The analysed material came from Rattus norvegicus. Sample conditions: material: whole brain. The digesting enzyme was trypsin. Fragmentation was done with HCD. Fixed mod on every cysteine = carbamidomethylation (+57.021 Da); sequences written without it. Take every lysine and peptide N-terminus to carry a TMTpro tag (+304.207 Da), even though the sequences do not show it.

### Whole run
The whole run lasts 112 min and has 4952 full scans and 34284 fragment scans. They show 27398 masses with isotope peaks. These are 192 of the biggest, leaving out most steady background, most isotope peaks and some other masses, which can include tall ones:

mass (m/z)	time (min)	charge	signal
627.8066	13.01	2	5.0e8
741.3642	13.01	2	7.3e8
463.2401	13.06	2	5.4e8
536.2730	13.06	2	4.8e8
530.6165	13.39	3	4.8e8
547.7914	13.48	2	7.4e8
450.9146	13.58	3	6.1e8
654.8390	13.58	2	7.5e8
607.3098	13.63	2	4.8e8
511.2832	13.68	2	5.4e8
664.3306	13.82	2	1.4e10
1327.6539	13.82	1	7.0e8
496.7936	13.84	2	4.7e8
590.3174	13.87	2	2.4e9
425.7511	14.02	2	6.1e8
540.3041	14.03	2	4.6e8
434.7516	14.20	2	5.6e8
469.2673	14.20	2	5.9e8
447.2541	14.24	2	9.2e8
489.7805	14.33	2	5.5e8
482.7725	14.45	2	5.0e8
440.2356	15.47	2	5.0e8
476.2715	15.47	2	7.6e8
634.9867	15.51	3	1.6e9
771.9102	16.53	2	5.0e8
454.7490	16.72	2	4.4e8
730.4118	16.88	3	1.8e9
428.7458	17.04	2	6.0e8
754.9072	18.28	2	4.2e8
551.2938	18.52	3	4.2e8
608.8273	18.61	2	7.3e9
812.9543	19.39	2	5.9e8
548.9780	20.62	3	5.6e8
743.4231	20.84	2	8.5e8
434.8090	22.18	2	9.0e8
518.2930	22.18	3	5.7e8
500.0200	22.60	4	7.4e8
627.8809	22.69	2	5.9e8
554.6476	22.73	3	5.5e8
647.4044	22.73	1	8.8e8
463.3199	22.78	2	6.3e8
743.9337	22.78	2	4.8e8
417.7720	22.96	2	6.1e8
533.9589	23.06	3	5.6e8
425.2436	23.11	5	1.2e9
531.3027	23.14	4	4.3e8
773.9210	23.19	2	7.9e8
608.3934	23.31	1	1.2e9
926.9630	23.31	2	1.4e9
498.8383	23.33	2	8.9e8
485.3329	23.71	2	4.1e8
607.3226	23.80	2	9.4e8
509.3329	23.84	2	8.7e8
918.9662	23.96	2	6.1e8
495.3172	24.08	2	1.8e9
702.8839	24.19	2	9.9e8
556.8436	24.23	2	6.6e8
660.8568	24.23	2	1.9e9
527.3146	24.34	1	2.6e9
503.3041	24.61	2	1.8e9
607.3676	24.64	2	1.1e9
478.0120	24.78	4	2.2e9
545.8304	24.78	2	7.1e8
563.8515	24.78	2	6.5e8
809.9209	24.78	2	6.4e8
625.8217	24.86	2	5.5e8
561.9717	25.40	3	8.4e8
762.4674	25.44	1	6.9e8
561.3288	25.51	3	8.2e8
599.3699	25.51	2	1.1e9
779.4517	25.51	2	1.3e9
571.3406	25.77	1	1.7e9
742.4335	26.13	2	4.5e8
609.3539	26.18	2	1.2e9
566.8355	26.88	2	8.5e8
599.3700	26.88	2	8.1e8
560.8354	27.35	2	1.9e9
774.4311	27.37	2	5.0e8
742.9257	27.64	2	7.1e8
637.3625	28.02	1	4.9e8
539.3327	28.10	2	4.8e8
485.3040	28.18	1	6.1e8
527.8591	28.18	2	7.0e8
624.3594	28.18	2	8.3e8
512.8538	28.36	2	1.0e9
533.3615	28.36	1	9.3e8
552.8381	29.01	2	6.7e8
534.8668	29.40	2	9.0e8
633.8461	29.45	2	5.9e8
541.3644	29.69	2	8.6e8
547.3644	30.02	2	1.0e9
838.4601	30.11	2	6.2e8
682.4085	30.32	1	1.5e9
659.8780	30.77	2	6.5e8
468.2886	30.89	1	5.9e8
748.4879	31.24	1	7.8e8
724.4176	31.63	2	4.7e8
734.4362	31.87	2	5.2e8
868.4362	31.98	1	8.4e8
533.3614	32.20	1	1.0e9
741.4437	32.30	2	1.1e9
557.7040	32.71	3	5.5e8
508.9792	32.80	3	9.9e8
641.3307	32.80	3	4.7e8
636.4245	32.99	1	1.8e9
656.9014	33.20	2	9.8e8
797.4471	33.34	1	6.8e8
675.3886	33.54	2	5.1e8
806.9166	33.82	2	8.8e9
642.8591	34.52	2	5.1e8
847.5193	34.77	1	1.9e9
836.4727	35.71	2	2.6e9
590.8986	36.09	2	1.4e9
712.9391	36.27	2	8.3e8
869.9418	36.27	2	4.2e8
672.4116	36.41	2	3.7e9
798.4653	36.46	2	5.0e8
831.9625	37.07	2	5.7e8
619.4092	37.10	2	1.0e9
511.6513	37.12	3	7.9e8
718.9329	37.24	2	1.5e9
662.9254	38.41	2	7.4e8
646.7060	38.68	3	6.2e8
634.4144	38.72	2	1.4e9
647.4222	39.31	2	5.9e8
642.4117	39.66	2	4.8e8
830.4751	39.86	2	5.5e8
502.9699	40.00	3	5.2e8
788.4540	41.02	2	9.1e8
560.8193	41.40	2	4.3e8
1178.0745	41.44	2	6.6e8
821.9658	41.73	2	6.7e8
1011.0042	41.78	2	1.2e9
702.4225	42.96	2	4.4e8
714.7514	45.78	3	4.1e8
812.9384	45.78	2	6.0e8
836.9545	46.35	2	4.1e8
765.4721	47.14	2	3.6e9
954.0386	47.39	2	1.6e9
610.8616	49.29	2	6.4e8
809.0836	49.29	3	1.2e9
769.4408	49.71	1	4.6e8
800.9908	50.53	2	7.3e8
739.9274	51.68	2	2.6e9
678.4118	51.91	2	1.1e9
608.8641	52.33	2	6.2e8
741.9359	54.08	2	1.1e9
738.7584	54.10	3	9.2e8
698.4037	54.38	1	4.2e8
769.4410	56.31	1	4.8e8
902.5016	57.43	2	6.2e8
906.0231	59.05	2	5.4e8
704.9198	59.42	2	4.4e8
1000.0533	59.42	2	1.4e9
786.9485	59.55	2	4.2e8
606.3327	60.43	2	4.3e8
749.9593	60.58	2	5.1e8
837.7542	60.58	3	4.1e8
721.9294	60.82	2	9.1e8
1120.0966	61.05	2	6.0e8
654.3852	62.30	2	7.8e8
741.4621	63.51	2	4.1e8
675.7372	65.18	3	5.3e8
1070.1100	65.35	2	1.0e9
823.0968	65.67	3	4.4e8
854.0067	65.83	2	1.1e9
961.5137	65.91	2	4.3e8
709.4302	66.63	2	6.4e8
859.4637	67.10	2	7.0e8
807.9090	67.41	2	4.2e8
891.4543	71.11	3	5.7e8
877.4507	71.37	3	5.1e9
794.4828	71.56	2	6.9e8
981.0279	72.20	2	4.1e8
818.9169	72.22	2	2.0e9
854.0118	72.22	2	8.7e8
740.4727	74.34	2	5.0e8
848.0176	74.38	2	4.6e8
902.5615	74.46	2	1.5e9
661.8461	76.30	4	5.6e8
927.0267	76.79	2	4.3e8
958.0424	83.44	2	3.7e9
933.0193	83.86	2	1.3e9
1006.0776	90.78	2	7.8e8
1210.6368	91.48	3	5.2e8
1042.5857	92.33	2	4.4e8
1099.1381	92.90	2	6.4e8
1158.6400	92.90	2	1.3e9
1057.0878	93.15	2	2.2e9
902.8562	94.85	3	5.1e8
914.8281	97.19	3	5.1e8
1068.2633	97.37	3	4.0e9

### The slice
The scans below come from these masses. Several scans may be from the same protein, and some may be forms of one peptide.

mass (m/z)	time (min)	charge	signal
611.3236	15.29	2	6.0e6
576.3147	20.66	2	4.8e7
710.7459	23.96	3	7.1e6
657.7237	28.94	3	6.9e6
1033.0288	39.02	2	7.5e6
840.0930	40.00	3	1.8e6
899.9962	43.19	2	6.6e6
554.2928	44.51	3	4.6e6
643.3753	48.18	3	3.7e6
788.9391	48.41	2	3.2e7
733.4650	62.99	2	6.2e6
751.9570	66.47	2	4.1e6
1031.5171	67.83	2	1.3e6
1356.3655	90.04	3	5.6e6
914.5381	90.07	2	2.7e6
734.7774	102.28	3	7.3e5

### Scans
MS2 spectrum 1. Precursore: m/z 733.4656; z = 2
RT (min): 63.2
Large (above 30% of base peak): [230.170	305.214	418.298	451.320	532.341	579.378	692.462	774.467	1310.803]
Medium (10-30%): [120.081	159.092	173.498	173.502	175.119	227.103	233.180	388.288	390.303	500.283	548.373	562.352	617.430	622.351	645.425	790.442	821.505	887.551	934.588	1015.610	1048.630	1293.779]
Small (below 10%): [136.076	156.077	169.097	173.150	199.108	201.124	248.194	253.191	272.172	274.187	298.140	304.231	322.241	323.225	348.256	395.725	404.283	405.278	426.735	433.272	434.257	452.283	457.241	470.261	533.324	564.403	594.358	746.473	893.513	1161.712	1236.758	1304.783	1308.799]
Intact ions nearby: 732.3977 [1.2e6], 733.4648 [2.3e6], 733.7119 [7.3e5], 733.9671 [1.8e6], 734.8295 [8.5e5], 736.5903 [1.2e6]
Peptide: QVIELAGK
How sure: strong, 90%
Ion assignments:
| m/z | ion |
|---|---|
| 305.214 | cleaved tag |
| 405.278 | a1 |
| 433.272 | b1 |
| 451.320 | y1 |
| 532.341 | b2 |
| 562.352 | y3-NH3 |
| 579.378 | y3 |
| 617.430 | a3 |
| 645.425 | b3 |
| 692.462 | y4 |
| 746.473 | a4 |
| 774.467 | b4 |
| 821.505 | y5 |
| 887.551 | b5 |
| 934.588 | y6 |
| 1015.610 | b7 |

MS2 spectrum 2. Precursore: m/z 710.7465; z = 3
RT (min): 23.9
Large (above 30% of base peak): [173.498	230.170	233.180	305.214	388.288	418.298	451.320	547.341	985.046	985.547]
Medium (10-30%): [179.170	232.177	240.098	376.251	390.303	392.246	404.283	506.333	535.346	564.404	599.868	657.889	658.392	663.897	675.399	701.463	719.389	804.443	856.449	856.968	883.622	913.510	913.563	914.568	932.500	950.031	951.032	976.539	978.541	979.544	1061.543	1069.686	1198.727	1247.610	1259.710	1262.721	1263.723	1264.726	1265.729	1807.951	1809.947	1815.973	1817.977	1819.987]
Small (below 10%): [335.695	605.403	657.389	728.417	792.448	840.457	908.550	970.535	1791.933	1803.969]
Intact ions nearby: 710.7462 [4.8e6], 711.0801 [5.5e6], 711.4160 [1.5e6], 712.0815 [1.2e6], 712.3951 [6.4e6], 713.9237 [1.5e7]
Peptide: ELQEQEWKK
How sure: moderate, 70%
Next best: LEQEQEWKK (very weak, 20%)
The order of two neighbouring residues is in doubt.
Ion assignments (first sequence):
| m/z | ion |
|---|---|
| 305.214 | cleaved tag |
| 451.320 | y1 |
| 535.346 | y3^2+ |
| 547.341 | b2 |
| 599.868 | y4^2+ |
| 657.389 | b3-H2O |
| 663.897 | y5^2+ |
| 675.399 | b3 |
| 728.417 | y6^2+ |
| 792.448 | y7^2+ |
| 804.443 | b4 |
| 840.457 | b8^2+ |
| 883.622 | y2 |
| 932.500 | b5 |
| 1061.543 | b6 |
| 1069.686 | y3 |
| 1198.727 | y4 |
| 1247.610 | b7 |

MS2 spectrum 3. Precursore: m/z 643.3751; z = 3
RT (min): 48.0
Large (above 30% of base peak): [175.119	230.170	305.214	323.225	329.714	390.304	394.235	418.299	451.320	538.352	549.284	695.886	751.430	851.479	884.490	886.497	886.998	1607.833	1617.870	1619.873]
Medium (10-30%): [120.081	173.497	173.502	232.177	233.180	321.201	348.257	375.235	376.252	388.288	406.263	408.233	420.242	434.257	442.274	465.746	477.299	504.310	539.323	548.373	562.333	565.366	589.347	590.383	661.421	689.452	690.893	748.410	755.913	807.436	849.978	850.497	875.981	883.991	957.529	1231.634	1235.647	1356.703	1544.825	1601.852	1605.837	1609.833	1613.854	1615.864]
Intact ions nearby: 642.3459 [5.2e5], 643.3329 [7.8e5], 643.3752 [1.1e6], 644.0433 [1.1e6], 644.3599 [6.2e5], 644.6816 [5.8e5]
Peptide: IFGEVARPTDSK
How sure: very strong, 99%
Ion assignments:
| m/z | ion |
|---|---|
| 120.081 | imm F |
| 305.214 | cleaved tag |
| 390.304 | a1 |
| 418.299 | b1 |
| 451.320 | y1 |
| 538.352 | y2 |
| 539.323 | b7^2+ |
| 565.366 | b2 |
| 589.347 | y8^2+ |
| 695.886 | b10^2+ |
| 751.430 | b4 |
| 755.913 | y11^2+ |
| 850.497 | b5 |
| 851.479 | y5 |

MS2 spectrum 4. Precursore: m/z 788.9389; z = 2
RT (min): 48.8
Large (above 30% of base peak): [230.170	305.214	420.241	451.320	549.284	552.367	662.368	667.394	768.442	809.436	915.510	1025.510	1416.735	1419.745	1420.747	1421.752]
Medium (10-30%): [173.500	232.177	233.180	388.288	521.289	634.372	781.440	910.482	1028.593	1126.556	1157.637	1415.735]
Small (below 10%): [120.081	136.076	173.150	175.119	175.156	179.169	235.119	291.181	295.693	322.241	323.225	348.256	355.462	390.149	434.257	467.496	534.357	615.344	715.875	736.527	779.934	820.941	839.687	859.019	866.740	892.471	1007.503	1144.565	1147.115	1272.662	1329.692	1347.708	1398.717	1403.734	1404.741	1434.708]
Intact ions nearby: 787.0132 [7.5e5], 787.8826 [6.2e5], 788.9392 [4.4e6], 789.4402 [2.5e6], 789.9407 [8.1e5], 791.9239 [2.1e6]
Peptide: DELFTDTK
How sure: very strong, 99%
Ion assignments:
| m/z | ion |
|---|---|
| 120.081 | imm F |
| 305.214 | cleaved tag |
| 420.241 | b1 |
| 451.320 | y1 |
| 521.289 | a2 |
| 534.357 | y2-H2O |
| 549.284 | b2 |
| 552.367 | y2 |
| 634.372 | a3 |
| 662.368 | b3 |
| 667.394 | y3 |
| 768.442 | y4 |
| 779.934 | p-H2O^2+ |
| 781.440 | a4 |
| 809.436 | b4 |
| 892.471 | b5-H2O |
| 910.482 | b5 |
| 915.510 | y5 |
| 1007.503 | b6-H2O |
| 1025.510 | b6 |
| 1028.593 | y6 |
| 1126.556 | b7 |
| 1157.637 | y7 |

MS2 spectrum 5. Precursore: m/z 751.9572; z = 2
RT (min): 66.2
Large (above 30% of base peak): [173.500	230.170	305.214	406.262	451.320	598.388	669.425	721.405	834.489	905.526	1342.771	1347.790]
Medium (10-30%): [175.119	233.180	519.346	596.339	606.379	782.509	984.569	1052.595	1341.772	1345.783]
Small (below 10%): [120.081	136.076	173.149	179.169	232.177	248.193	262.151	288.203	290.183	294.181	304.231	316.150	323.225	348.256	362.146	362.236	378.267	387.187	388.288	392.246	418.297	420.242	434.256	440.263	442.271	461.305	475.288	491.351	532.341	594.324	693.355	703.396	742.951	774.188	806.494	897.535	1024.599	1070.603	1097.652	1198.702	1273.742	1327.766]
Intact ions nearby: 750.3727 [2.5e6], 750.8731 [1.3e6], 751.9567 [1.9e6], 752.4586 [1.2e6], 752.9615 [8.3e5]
Peptide: TLSDIAFK
How sure: very strong, 99%
Ion assignments:
| m/z | ion |
|---|---|
| 120.081 | imm F |
| 305.214 | cleaved tag |
| 316.150 | LSD internal |
| 378.267 | a1 |
| 387.187 | SDIA internal |
| 406.262 | b1 |
| 440.263 | y5-H2O^2+ |
| 451.320 | y1 |
| 491.351 | a2 |
| 519.346 | b2 |
| 598.388 | y2 |
| 606.379 | b3 |
| 669.425 | y3 |
| 703.396 | b4-H2O |
| 721.405 | b4 |
| 742.951 | p-H2O^2+ |
| 782.509 | y4 |
| 806.494 | a5 |
| 834.489 | b5 |
| 897.535 | y5 |
| 905.526 | b6 |
| 984.569 | y6 |
| 1024.599 | a7 |
| 1052.595 | b7 |
| 1097.652 | y7 |

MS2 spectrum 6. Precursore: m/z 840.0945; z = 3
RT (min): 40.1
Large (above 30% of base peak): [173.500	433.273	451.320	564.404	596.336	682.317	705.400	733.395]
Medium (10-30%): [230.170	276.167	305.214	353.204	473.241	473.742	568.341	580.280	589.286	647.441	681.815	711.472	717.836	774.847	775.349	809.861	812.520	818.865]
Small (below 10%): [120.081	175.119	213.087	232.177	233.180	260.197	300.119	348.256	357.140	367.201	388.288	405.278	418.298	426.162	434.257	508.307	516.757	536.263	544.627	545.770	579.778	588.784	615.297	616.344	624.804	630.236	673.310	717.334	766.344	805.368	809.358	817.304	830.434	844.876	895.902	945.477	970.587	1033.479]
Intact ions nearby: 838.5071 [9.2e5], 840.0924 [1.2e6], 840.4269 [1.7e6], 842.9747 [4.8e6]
Peptide: QYHPDSGSADADSATFIK
How sure: very strong, 99%
Ion assignments:
| m/z | ion |
|---|---|
| 120.081 | imm F |
| 213.087 | PD internal |
| 300.119 | PDS internal |
| 305.214 | cleaved tag |
| 357.140 | PDSG internal |
| 367.201 | b3^2+ |
| 405.278 | a1 |
| 433.273 | b1 |
| 451.320 | y1 |
| 473.241 | b5^2+ |
| 516.757 | b6^2+ |
| 536.263 | b7-H2O^2+ |
| 564.404 | y2 |
| 568.341 | a2 |
| 579.778 | b8-H2O^2+ |
| 580.280 | b8-H2O^2+ isotope |
| 588.784 | b8^2+ |
| 596.336 | b2 |
| 615.297 | b9-H2O^2+ |
| 681.815 | b10^2+ |
| 705.400 | a3 |
| 711.472 | y3 |
| 717.334 | b11^2+ |
| 733.395 | b3 |
| 774.847 | b12^2+ |
| 775.349 | b12^2+ isotope |
| 809.358 | b13-H2O^2+ |
| 812.520 | y4 |
| 844.876 | b14-H2O^2+ |
| 945.477 | b5 |
| 970.587 | y6 |

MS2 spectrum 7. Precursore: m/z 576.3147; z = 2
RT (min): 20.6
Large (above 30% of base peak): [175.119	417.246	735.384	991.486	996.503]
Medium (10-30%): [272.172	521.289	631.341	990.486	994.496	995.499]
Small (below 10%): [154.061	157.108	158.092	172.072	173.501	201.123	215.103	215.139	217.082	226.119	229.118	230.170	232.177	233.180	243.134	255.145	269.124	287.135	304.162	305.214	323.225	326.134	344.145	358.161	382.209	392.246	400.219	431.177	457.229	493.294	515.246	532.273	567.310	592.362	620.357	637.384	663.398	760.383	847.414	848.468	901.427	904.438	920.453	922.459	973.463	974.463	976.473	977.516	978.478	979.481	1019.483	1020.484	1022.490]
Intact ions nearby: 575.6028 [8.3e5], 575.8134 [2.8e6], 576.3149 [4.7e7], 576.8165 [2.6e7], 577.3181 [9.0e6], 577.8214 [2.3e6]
Peptide: SEVDLER
How sure: very strong, 99%
Ion assignments:
| m/z | ion |
|---|---|
| 157.108 | y1-H2O |
| 158.092 | y1-NH3 |
| 175.119 | y1 |
| 201.123 | EV-CO internal |
| 215.103 | VD internal |
| 215.139 | LE-CO internal |
| 229.118 | EV internal |
| 243.134 | LE internal |
| 287.135 | y2-NH3 |
| 304.162 | y2 |
| 305.214 | cleaved tag |
| 326.134 | EVD-H2O internal |
| 344.145 | EVD internal |
| 358.161 | DLE internal |
| 392.246 | b1 |
| 400.219 | y3-NH3 |
| 417.246 | y3 |
| 457.229 | EVDL internal |
| 493.294 | a2 |
| 515.246 | y4-NH3 |
| 521.289 | b2 |
| 532.273 | y4 |
| 567.310 | p-H2O^2+ |
| 592.362 | a3 |
| 620.357 | b3 |
| 631.341 | y5 |
| 735.384 | b4 |
| 760.383 | y6 |
| 848.468 | b5 |
| 977.516 | b6 |

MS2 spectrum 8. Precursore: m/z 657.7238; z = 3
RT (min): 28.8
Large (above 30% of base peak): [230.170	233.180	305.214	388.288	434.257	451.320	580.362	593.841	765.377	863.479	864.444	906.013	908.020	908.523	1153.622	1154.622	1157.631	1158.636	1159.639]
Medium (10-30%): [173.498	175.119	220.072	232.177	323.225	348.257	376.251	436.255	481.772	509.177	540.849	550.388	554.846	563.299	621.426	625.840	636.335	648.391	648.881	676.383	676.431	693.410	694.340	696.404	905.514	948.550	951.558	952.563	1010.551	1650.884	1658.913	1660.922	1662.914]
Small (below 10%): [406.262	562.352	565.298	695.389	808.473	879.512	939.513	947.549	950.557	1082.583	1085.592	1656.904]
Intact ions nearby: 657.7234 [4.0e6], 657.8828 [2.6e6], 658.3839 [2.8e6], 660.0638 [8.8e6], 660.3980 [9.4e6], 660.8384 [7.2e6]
Peptide: EELKPADEK
How sure: very strong, 99%
Ion assignments:
| m/z | ion |
|---|---|
| 305.214 | cleaved tag |
| 406.262 | a1 |
| 434.257 | b1 |
| 451.320 | y1 |
| 554.846 | b4^2+ |
| 562.352 | y2-H2O |
| 563.299 | b2 |
| 580.362 | y2 |
| 648.391 | y6^2+ |
| 676.383 | b3 |
| 695.389 | y3 |
| 696.404 | b7^2+ |
| 863.479 | y5 |

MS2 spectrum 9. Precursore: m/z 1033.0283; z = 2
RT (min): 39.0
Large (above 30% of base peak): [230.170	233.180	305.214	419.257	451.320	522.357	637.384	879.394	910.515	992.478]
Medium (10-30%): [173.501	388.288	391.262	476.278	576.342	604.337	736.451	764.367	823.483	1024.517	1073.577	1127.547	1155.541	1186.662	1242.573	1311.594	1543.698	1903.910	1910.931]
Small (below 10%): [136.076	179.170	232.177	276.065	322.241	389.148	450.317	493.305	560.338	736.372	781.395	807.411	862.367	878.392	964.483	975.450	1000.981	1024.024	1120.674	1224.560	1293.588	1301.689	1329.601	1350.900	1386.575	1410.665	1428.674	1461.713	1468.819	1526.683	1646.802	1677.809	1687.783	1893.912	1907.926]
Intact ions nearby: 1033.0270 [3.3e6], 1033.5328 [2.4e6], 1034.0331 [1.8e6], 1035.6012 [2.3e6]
Peptide: NGQCDLYSSVDAK
How sure: very strong, 99%
Ion assignments:
| m/z | ion |
|---|---|
| 136.076 | imm Y |
| 276.065 | CD internal |
| 305.214 | cleaved tag |
| 389.148 | CDL internal |
| 391.262 | a1 |
| 419.257 | b1 |
| 451.320 | y1 |
| 476.278 | b2 |
| 522.357 | y2 |
| 576.342 | a3 |
| 604.337 | b3 |
| 637.384 | y3 |
| 736.372 | a4 |
| 736.451 | y4 |
| 764.367 | b4 |
| 823.483 | y5 |
| 862.367 | b5-NH3 |
| 879.394 | b5 |
| 910.515 | y6 |
| 964.483 | a6 |
| 975.450 | b6-NH3 |
| 992.478 | b6 |
| 1024.024 | p-H2O^2+ |
| 1024.517 | p-NH3^2+ |
| 1073.577 | y7 |
| 1127.547 | a7 |
| 1155.541 | b7 |
| 1186.662 | y8 |
| 1224.560 | b8-H2O |
| 1242.573 | b8 |
| 1301.689 | y9 |
| 1311.594 | b9-H2O |
| 1329.601 | b9 |
| 1410.665 | b10-H2O |
| 1428.674 | b10 |
| 1461.713 | y10 |
| 1526.683 | b11-NH3 |
| 1543.698 | b11 |
| 1646.802 | y12 |

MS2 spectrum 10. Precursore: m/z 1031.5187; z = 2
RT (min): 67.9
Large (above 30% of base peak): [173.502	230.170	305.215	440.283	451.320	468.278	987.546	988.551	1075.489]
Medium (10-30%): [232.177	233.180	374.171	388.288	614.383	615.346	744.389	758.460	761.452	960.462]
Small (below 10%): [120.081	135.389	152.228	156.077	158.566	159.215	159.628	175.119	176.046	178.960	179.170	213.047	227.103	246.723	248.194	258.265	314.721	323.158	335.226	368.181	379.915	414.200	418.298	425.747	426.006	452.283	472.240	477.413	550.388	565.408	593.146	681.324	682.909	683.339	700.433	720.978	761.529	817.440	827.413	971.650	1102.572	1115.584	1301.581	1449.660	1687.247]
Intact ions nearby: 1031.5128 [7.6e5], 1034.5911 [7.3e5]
Peptide: YFETDDPEFYK
How sure: very strong, 99%
Ion assignments:
| m/z | ion |
|---|---|
| 120.081 | imm F |
| 227.103 | PE internal |
| 305.215 | cleaved tag |
| 374.171 | PEF internal |
| 440.283 | a1 |
| 451.320 | y1 |
| 468.278 | b1 |
| 614.383 | y2 |
| 615.346 | b2 |
| 744.389 | b3 |
| 761.452 | y3 |
| 960.462 | b5 |
| 987.546 | y5 |
| 988.551 | y5 isotope |
| 1075.489 | b6 |
| 1102.572 | y6 |
| 1301.581 | b8 |

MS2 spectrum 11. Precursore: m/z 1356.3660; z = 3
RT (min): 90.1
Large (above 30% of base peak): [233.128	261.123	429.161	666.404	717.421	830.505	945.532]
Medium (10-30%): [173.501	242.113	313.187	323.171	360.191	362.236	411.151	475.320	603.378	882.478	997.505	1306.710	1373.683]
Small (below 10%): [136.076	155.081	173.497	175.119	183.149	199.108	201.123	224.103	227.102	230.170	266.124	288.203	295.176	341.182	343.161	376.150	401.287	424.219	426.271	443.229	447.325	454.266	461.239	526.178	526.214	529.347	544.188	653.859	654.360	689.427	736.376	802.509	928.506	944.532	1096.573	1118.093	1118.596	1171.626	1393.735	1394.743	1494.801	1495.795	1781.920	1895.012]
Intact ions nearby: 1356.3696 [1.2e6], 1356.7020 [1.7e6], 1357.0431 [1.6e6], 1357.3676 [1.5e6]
Peptide: GIQNIDPESDPYVTPGSVLGGTATSPIVDTDHQLLR
How sure: very strong, 99%
Ion assignments:
| m/z | ion |
|---|---|
| 136.076 | imm Y |
| 155.081 | PG internal |
| 175.119 | y1 |
| 199.108 | TP internal |
| 201.123 | VT internal |
| 224.103 | PGS-H2O internal |
| 227.102 | PE internal |
| 233.128 | PY-CO internal |
| 242.113 | PGS internal |
| 261.123 | PY internal |
| 266.124 | HQ internal |
| 288.203 | y2 |
| 341.182 | PGSV internal |
| 343.161 | NID internal |
| 360.191 | PYV internal |
| 362.236 | b1 |
| 376.150 | DPY internal |
| 401.287 | y3 |
| 429.161 | DPES internal |
| 447.325 | a2 |
| 454.266 | PGSVL internal |
| 461.239 | PYVT internal |
| 475.320 | b2 |
| 526.214 | PESDP internal |
| 529.347 | y4 |
| 603.378 | b3 |
| 653.859 | y11^2+ |
| 654.360 | y11^2+ isotope |
| 666.404 | y5 |
| 689.427 | a4 |
| 717.421 | b4 |
| 802.509 | a5 |
| 830.505 | b5 |
| 882.478 | y7 |
| 928.506 | b6-NH3 |
| 945.532 | b6 |
| 997.505 | y8 |
| 1096.573 | y9 |
| 1171.626 | b8 |
| 1306.710 | y11 |
| 1373.683 | b10 |
| 1393.735 | y12 |
| 1394.743 | y12 isotope |
| 1494.801 | y13 |
| 1495.795 | y13 isotope |

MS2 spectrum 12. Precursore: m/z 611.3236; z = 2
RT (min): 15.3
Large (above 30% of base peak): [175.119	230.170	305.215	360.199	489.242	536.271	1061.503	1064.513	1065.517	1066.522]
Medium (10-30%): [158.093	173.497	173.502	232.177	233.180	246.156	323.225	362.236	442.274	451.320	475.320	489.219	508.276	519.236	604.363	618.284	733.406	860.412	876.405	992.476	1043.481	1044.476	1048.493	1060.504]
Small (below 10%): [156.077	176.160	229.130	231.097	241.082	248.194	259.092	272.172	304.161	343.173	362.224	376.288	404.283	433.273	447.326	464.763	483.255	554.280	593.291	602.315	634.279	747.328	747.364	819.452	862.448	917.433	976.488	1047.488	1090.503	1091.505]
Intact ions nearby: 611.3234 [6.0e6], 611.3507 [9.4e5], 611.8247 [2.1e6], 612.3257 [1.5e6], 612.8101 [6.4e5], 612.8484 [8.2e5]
Peptide: GLEEENAR
How sure: very strong, 99%
Ion assignments:
| m/z | ion |
|---|---|
| 158.093 | y1-NH3 |
| 175.119 | y1 |
| 229.130 | y2-NH3 |
| 246.156 | y2 |
| 305.215 | cleaved tag |
| 343.173 | y3-NH3 |
| 360.199 | y3 |
| 362.236 | b1 |
| 447.326 | a2 |
| 475.320 | b2 |
| 489.242 | y4 |
| 602.315 | p-H2O^2+ |
| 604.363 | b3 |
| 618.284 | y5 |
| 733.406 | b4 |
| 747.328 | y6 |
| 860.412 | y7 |
| 862.448 | b5 |
| 976.488 | b6 |

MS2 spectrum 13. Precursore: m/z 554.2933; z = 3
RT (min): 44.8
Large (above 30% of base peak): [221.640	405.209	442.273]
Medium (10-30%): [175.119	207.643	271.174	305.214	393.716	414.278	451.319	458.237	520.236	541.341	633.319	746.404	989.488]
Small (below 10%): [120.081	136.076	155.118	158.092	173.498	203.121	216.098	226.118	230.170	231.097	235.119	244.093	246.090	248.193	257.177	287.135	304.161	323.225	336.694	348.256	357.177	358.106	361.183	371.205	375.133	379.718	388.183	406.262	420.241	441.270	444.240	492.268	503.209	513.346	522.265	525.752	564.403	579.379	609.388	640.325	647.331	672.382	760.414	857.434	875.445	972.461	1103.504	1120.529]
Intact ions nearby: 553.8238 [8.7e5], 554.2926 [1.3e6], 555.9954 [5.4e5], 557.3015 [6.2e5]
Peptide: HVMNELLDTER
How sure: very strong, 99%
Ion assignments:
| m/z | ion |
|---|---|
| 158.092 | y1-NH3 |
| 175.119 | y1 |
| 216.098 | NE-CO internal |
| 221.640 | b1^2+ |
| 231.097 | TE internal |
| 244.093 | NE internal |
| 246.090 | MN internal |
| 271.174 | b2^2+ |
| 287.135 | y2-NH3 |
| 304.161 | y2 |
| 305.214 | cleaved tag |
| 336.694 | b3^2+ |
| 357.177 | NEL internal |
| 375.133 | MNE internal |
| 388.183 | y3-NH3 |
| 393.716 | b4^2+ |
| 405.209 | y3 |
| 414.278 | a1 |
| 442.273 | b1 |
| 458.237 | b5^2+ |
| 503.209 | y4-NH3 |
| 513.346 | a2 |
| 520.236 | y4 |
| 541.341 | b2 |
| 633.319 | y5 |
| 672.382 | b3 |
| 746.404 | y6 |
| 857.434 | y7-H2O |
| 875.445 | y7 |
| 972.461 | y8-NH3 |
| 989.488 | y8 |
| 1103.504 | y9-NH3 |
| 1120.529 | y9 |

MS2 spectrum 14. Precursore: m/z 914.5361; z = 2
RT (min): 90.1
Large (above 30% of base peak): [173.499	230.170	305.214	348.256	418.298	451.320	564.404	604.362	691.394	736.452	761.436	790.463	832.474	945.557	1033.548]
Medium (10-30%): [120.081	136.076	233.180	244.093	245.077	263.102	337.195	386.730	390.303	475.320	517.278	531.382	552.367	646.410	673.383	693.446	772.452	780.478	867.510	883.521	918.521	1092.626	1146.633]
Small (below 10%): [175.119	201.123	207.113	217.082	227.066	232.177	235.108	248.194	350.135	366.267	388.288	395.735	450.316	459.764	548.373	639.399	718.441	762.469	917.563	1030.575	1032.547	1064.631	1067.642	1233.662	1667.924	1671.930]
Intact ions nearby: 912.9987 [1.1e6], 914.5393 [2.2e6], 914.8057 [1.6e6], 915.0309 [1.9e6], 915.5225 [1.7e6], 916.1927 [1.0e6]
Peptide: LLDDALFPSTK
How sure: very strong, 99%
Ion assignments:
| m/z | ion |
|---|---|
| 120.081 | imm F |
| 305.214 | cleaved tag |
| 390.303 | a1 |
| 418.298 | b1 |
| 451.320 | y1 |
| 531.382 | b2 |
| 552.367 | y2 |
| 639.399 | y3 |
| 646.410 | b3 |
| 718.441 | y4-H2O |
| 736.452 | y4 |
| 761.436 | b4 |
| 832.474 | b5 |
| 883.521 | y5 |
| 917.563 | a6 |
| 945.557 | b6 |
| 1064.631 | a7 |
| 1067.642 | y7 |
| 1092.626 | b7 |
Likely interfering peptide: LGESVQDLSSFDEYSSELK [z=3] - b2 475.320, y2 564.404, b3 604.362, b4 691.394, y3 693.446, y4 780.478, b5 790.463, y5 867.510, b6 918.521, y6 1030.575, b7 1033.548, b8 1146.633, b9 1233.662

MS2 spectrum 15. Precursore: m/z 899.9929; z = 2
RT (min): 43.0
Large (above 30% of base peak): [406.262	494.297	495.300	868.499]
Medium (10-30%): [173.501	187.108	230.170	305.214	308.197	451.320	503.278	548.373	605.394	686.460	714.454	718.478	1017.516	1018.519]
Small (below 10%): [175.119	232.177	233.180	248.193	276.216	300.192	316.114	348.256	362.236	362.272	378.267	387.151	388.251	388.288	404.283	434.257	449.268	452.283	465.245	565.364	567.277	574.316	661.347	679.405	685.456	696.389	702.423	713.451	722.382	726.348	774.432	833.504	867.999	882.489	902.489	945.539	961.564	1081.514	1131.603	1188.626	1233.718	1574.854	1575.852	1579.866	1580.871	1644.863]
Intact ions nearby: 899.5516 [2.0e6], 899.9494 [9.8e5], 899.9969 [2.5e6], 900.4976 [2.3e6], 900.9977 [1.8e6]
Peptide: M(ox)DASIQDLGPK
How sure: strong, 90%
Ion assignments:
| m/z | ion |
|---|---|
| 305.214 | cleaved tag |
| 451.320 | y1 |
| 503.278 | b2-CH4SO |
| 548.373 | y2 |
| 567.277 | b2 |
| 574.316 | b3-CH4SO |
| 605.394 | y3 |
| 661.347 | b4-CH4SO |
| 718.478 | y4 |
| 774.432 | b5-CH4SO |
| 833.504 | y5 |
| 867.999 | p-CH4SO^2+ |
| 902.489 | b6-CH4SO |
| 961.564 | y6 |
| 1017.516 | b7-CH4SO |
| 1018.519 | b7-CH4SO isotope |
| 1081.514 | b7 |

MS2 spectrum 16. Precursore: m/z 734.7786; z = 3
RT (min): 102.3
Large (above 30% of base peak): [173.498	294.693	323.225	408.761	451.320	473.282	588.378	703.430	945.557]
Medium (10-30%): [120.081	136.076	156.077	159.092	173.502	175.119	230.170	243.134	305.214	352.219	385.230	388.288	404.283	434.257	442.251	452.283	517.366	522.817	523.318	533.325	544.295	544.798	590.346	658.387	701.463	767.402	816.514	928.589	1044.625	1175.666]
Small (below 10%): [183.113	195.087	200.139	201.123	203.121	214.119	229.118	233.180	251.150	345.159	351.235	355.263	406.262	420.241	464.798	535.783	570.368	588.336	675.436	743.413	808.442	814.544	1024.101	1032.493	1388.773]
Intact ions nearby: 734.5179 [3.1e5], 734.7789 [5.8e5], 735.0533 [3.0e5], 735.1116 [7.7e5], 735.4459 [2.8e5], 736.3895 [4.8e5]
Peptide: EVGLLEVMVNLLHK
How sure: very strong, 99%
Ion assignments:
| m/z | ion |
|---|---|
| 201.123 | EV-CO internal |
| 214.119 | VN internal |
| 229.118 | EV internal |
| 243.134 | LE internal |
| 251.150 | LH internal |
| 294.693 | y2^2+ |
| 305.214 | cleaved tag |
| 345.159 | MVN internal |
| 351.235 | y3^2+ |
| 406.262 | a1 |
| 434.257 | b1 |
| 451.320 | y1 |
| 464.798 | y5^2+ |
| 533.325 | b2 |
| 570.368 | y2-H2O |
| 588.378 | y2 |
| 590.346 | b3 |
| 675.436 | a4 |
| 701.463 | y3 |
| 703.430 | b4 |
| 814.544 | y4 |
| 816.514 | b5 |
| 928.589 | y5 |
| 945.557 | b6 |
| 1044.625 | b7 |
| 1175.666 | b8 |
| 1388.773 | b10 |

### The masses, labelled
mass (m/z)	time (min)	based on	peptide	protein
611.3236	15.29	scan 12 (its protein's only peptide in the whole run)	GLEEENAR	Pbxip1 (rests on one peptide)
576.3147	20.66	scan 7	SEVDLER	Gmpr
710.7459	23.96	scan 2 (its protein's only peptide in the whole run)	ELQEQEWKK (uncertain)	Itsn2, if the peptide is right (rests on one peptide)
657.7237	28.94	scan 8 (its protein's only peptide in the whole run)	EELKPADEK	Arhgef40 (rests on one peptide)
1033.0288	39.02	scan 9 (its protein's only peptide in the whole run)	NGQCDLYSSVDAK	Grid2 (rests on one peptide)
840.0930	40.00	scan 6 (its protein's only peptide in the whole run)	QYHPDSGSADADSATFIK	Dnajc28 (rests on one peptide)
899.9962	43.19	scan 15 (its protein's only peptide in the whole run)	M(ox)DASIQDLGPK	Tbc1d24 (rests on one peptide)
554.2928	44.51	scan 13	HVMNELLDTER	Mcf2l
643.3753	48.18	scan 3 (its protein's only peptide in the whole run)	IFGEVARPTDSK	Mrps33 (rests on one peptide)
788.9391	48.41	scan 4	DELFTDTK	Cpt2
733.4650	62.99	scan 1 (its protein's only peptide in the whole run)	QVIELAGK	Postn (rests on one peptide)
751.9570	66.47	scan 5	TLSDIAFK	Mcf2l
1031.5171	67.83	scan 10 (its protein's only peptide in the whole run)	YFETDDPEFYK	Arel1 (rests on one peptide)
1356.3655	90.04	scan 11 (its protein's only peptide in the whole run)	GIQNIDPESDPYVTPGSVLGGTATSPIVDTDHQLLR	Tnrc6b (rests on one peptide)
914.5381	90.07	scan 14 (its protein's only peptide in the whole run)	LLDDALFPSTK	Champ1 (rests on one peptide)
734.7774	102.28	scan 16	EVGLLEVMVNLLHK	Wdfy3

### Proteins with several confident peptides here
- Scans 5 and 13: 2 peptides of MCF.2 cell line derived transforming sequence-like (Mcf2l, A0A8I5ZZZ7). These scans cover residues 244-251 and 704-714 of its 1280 residues.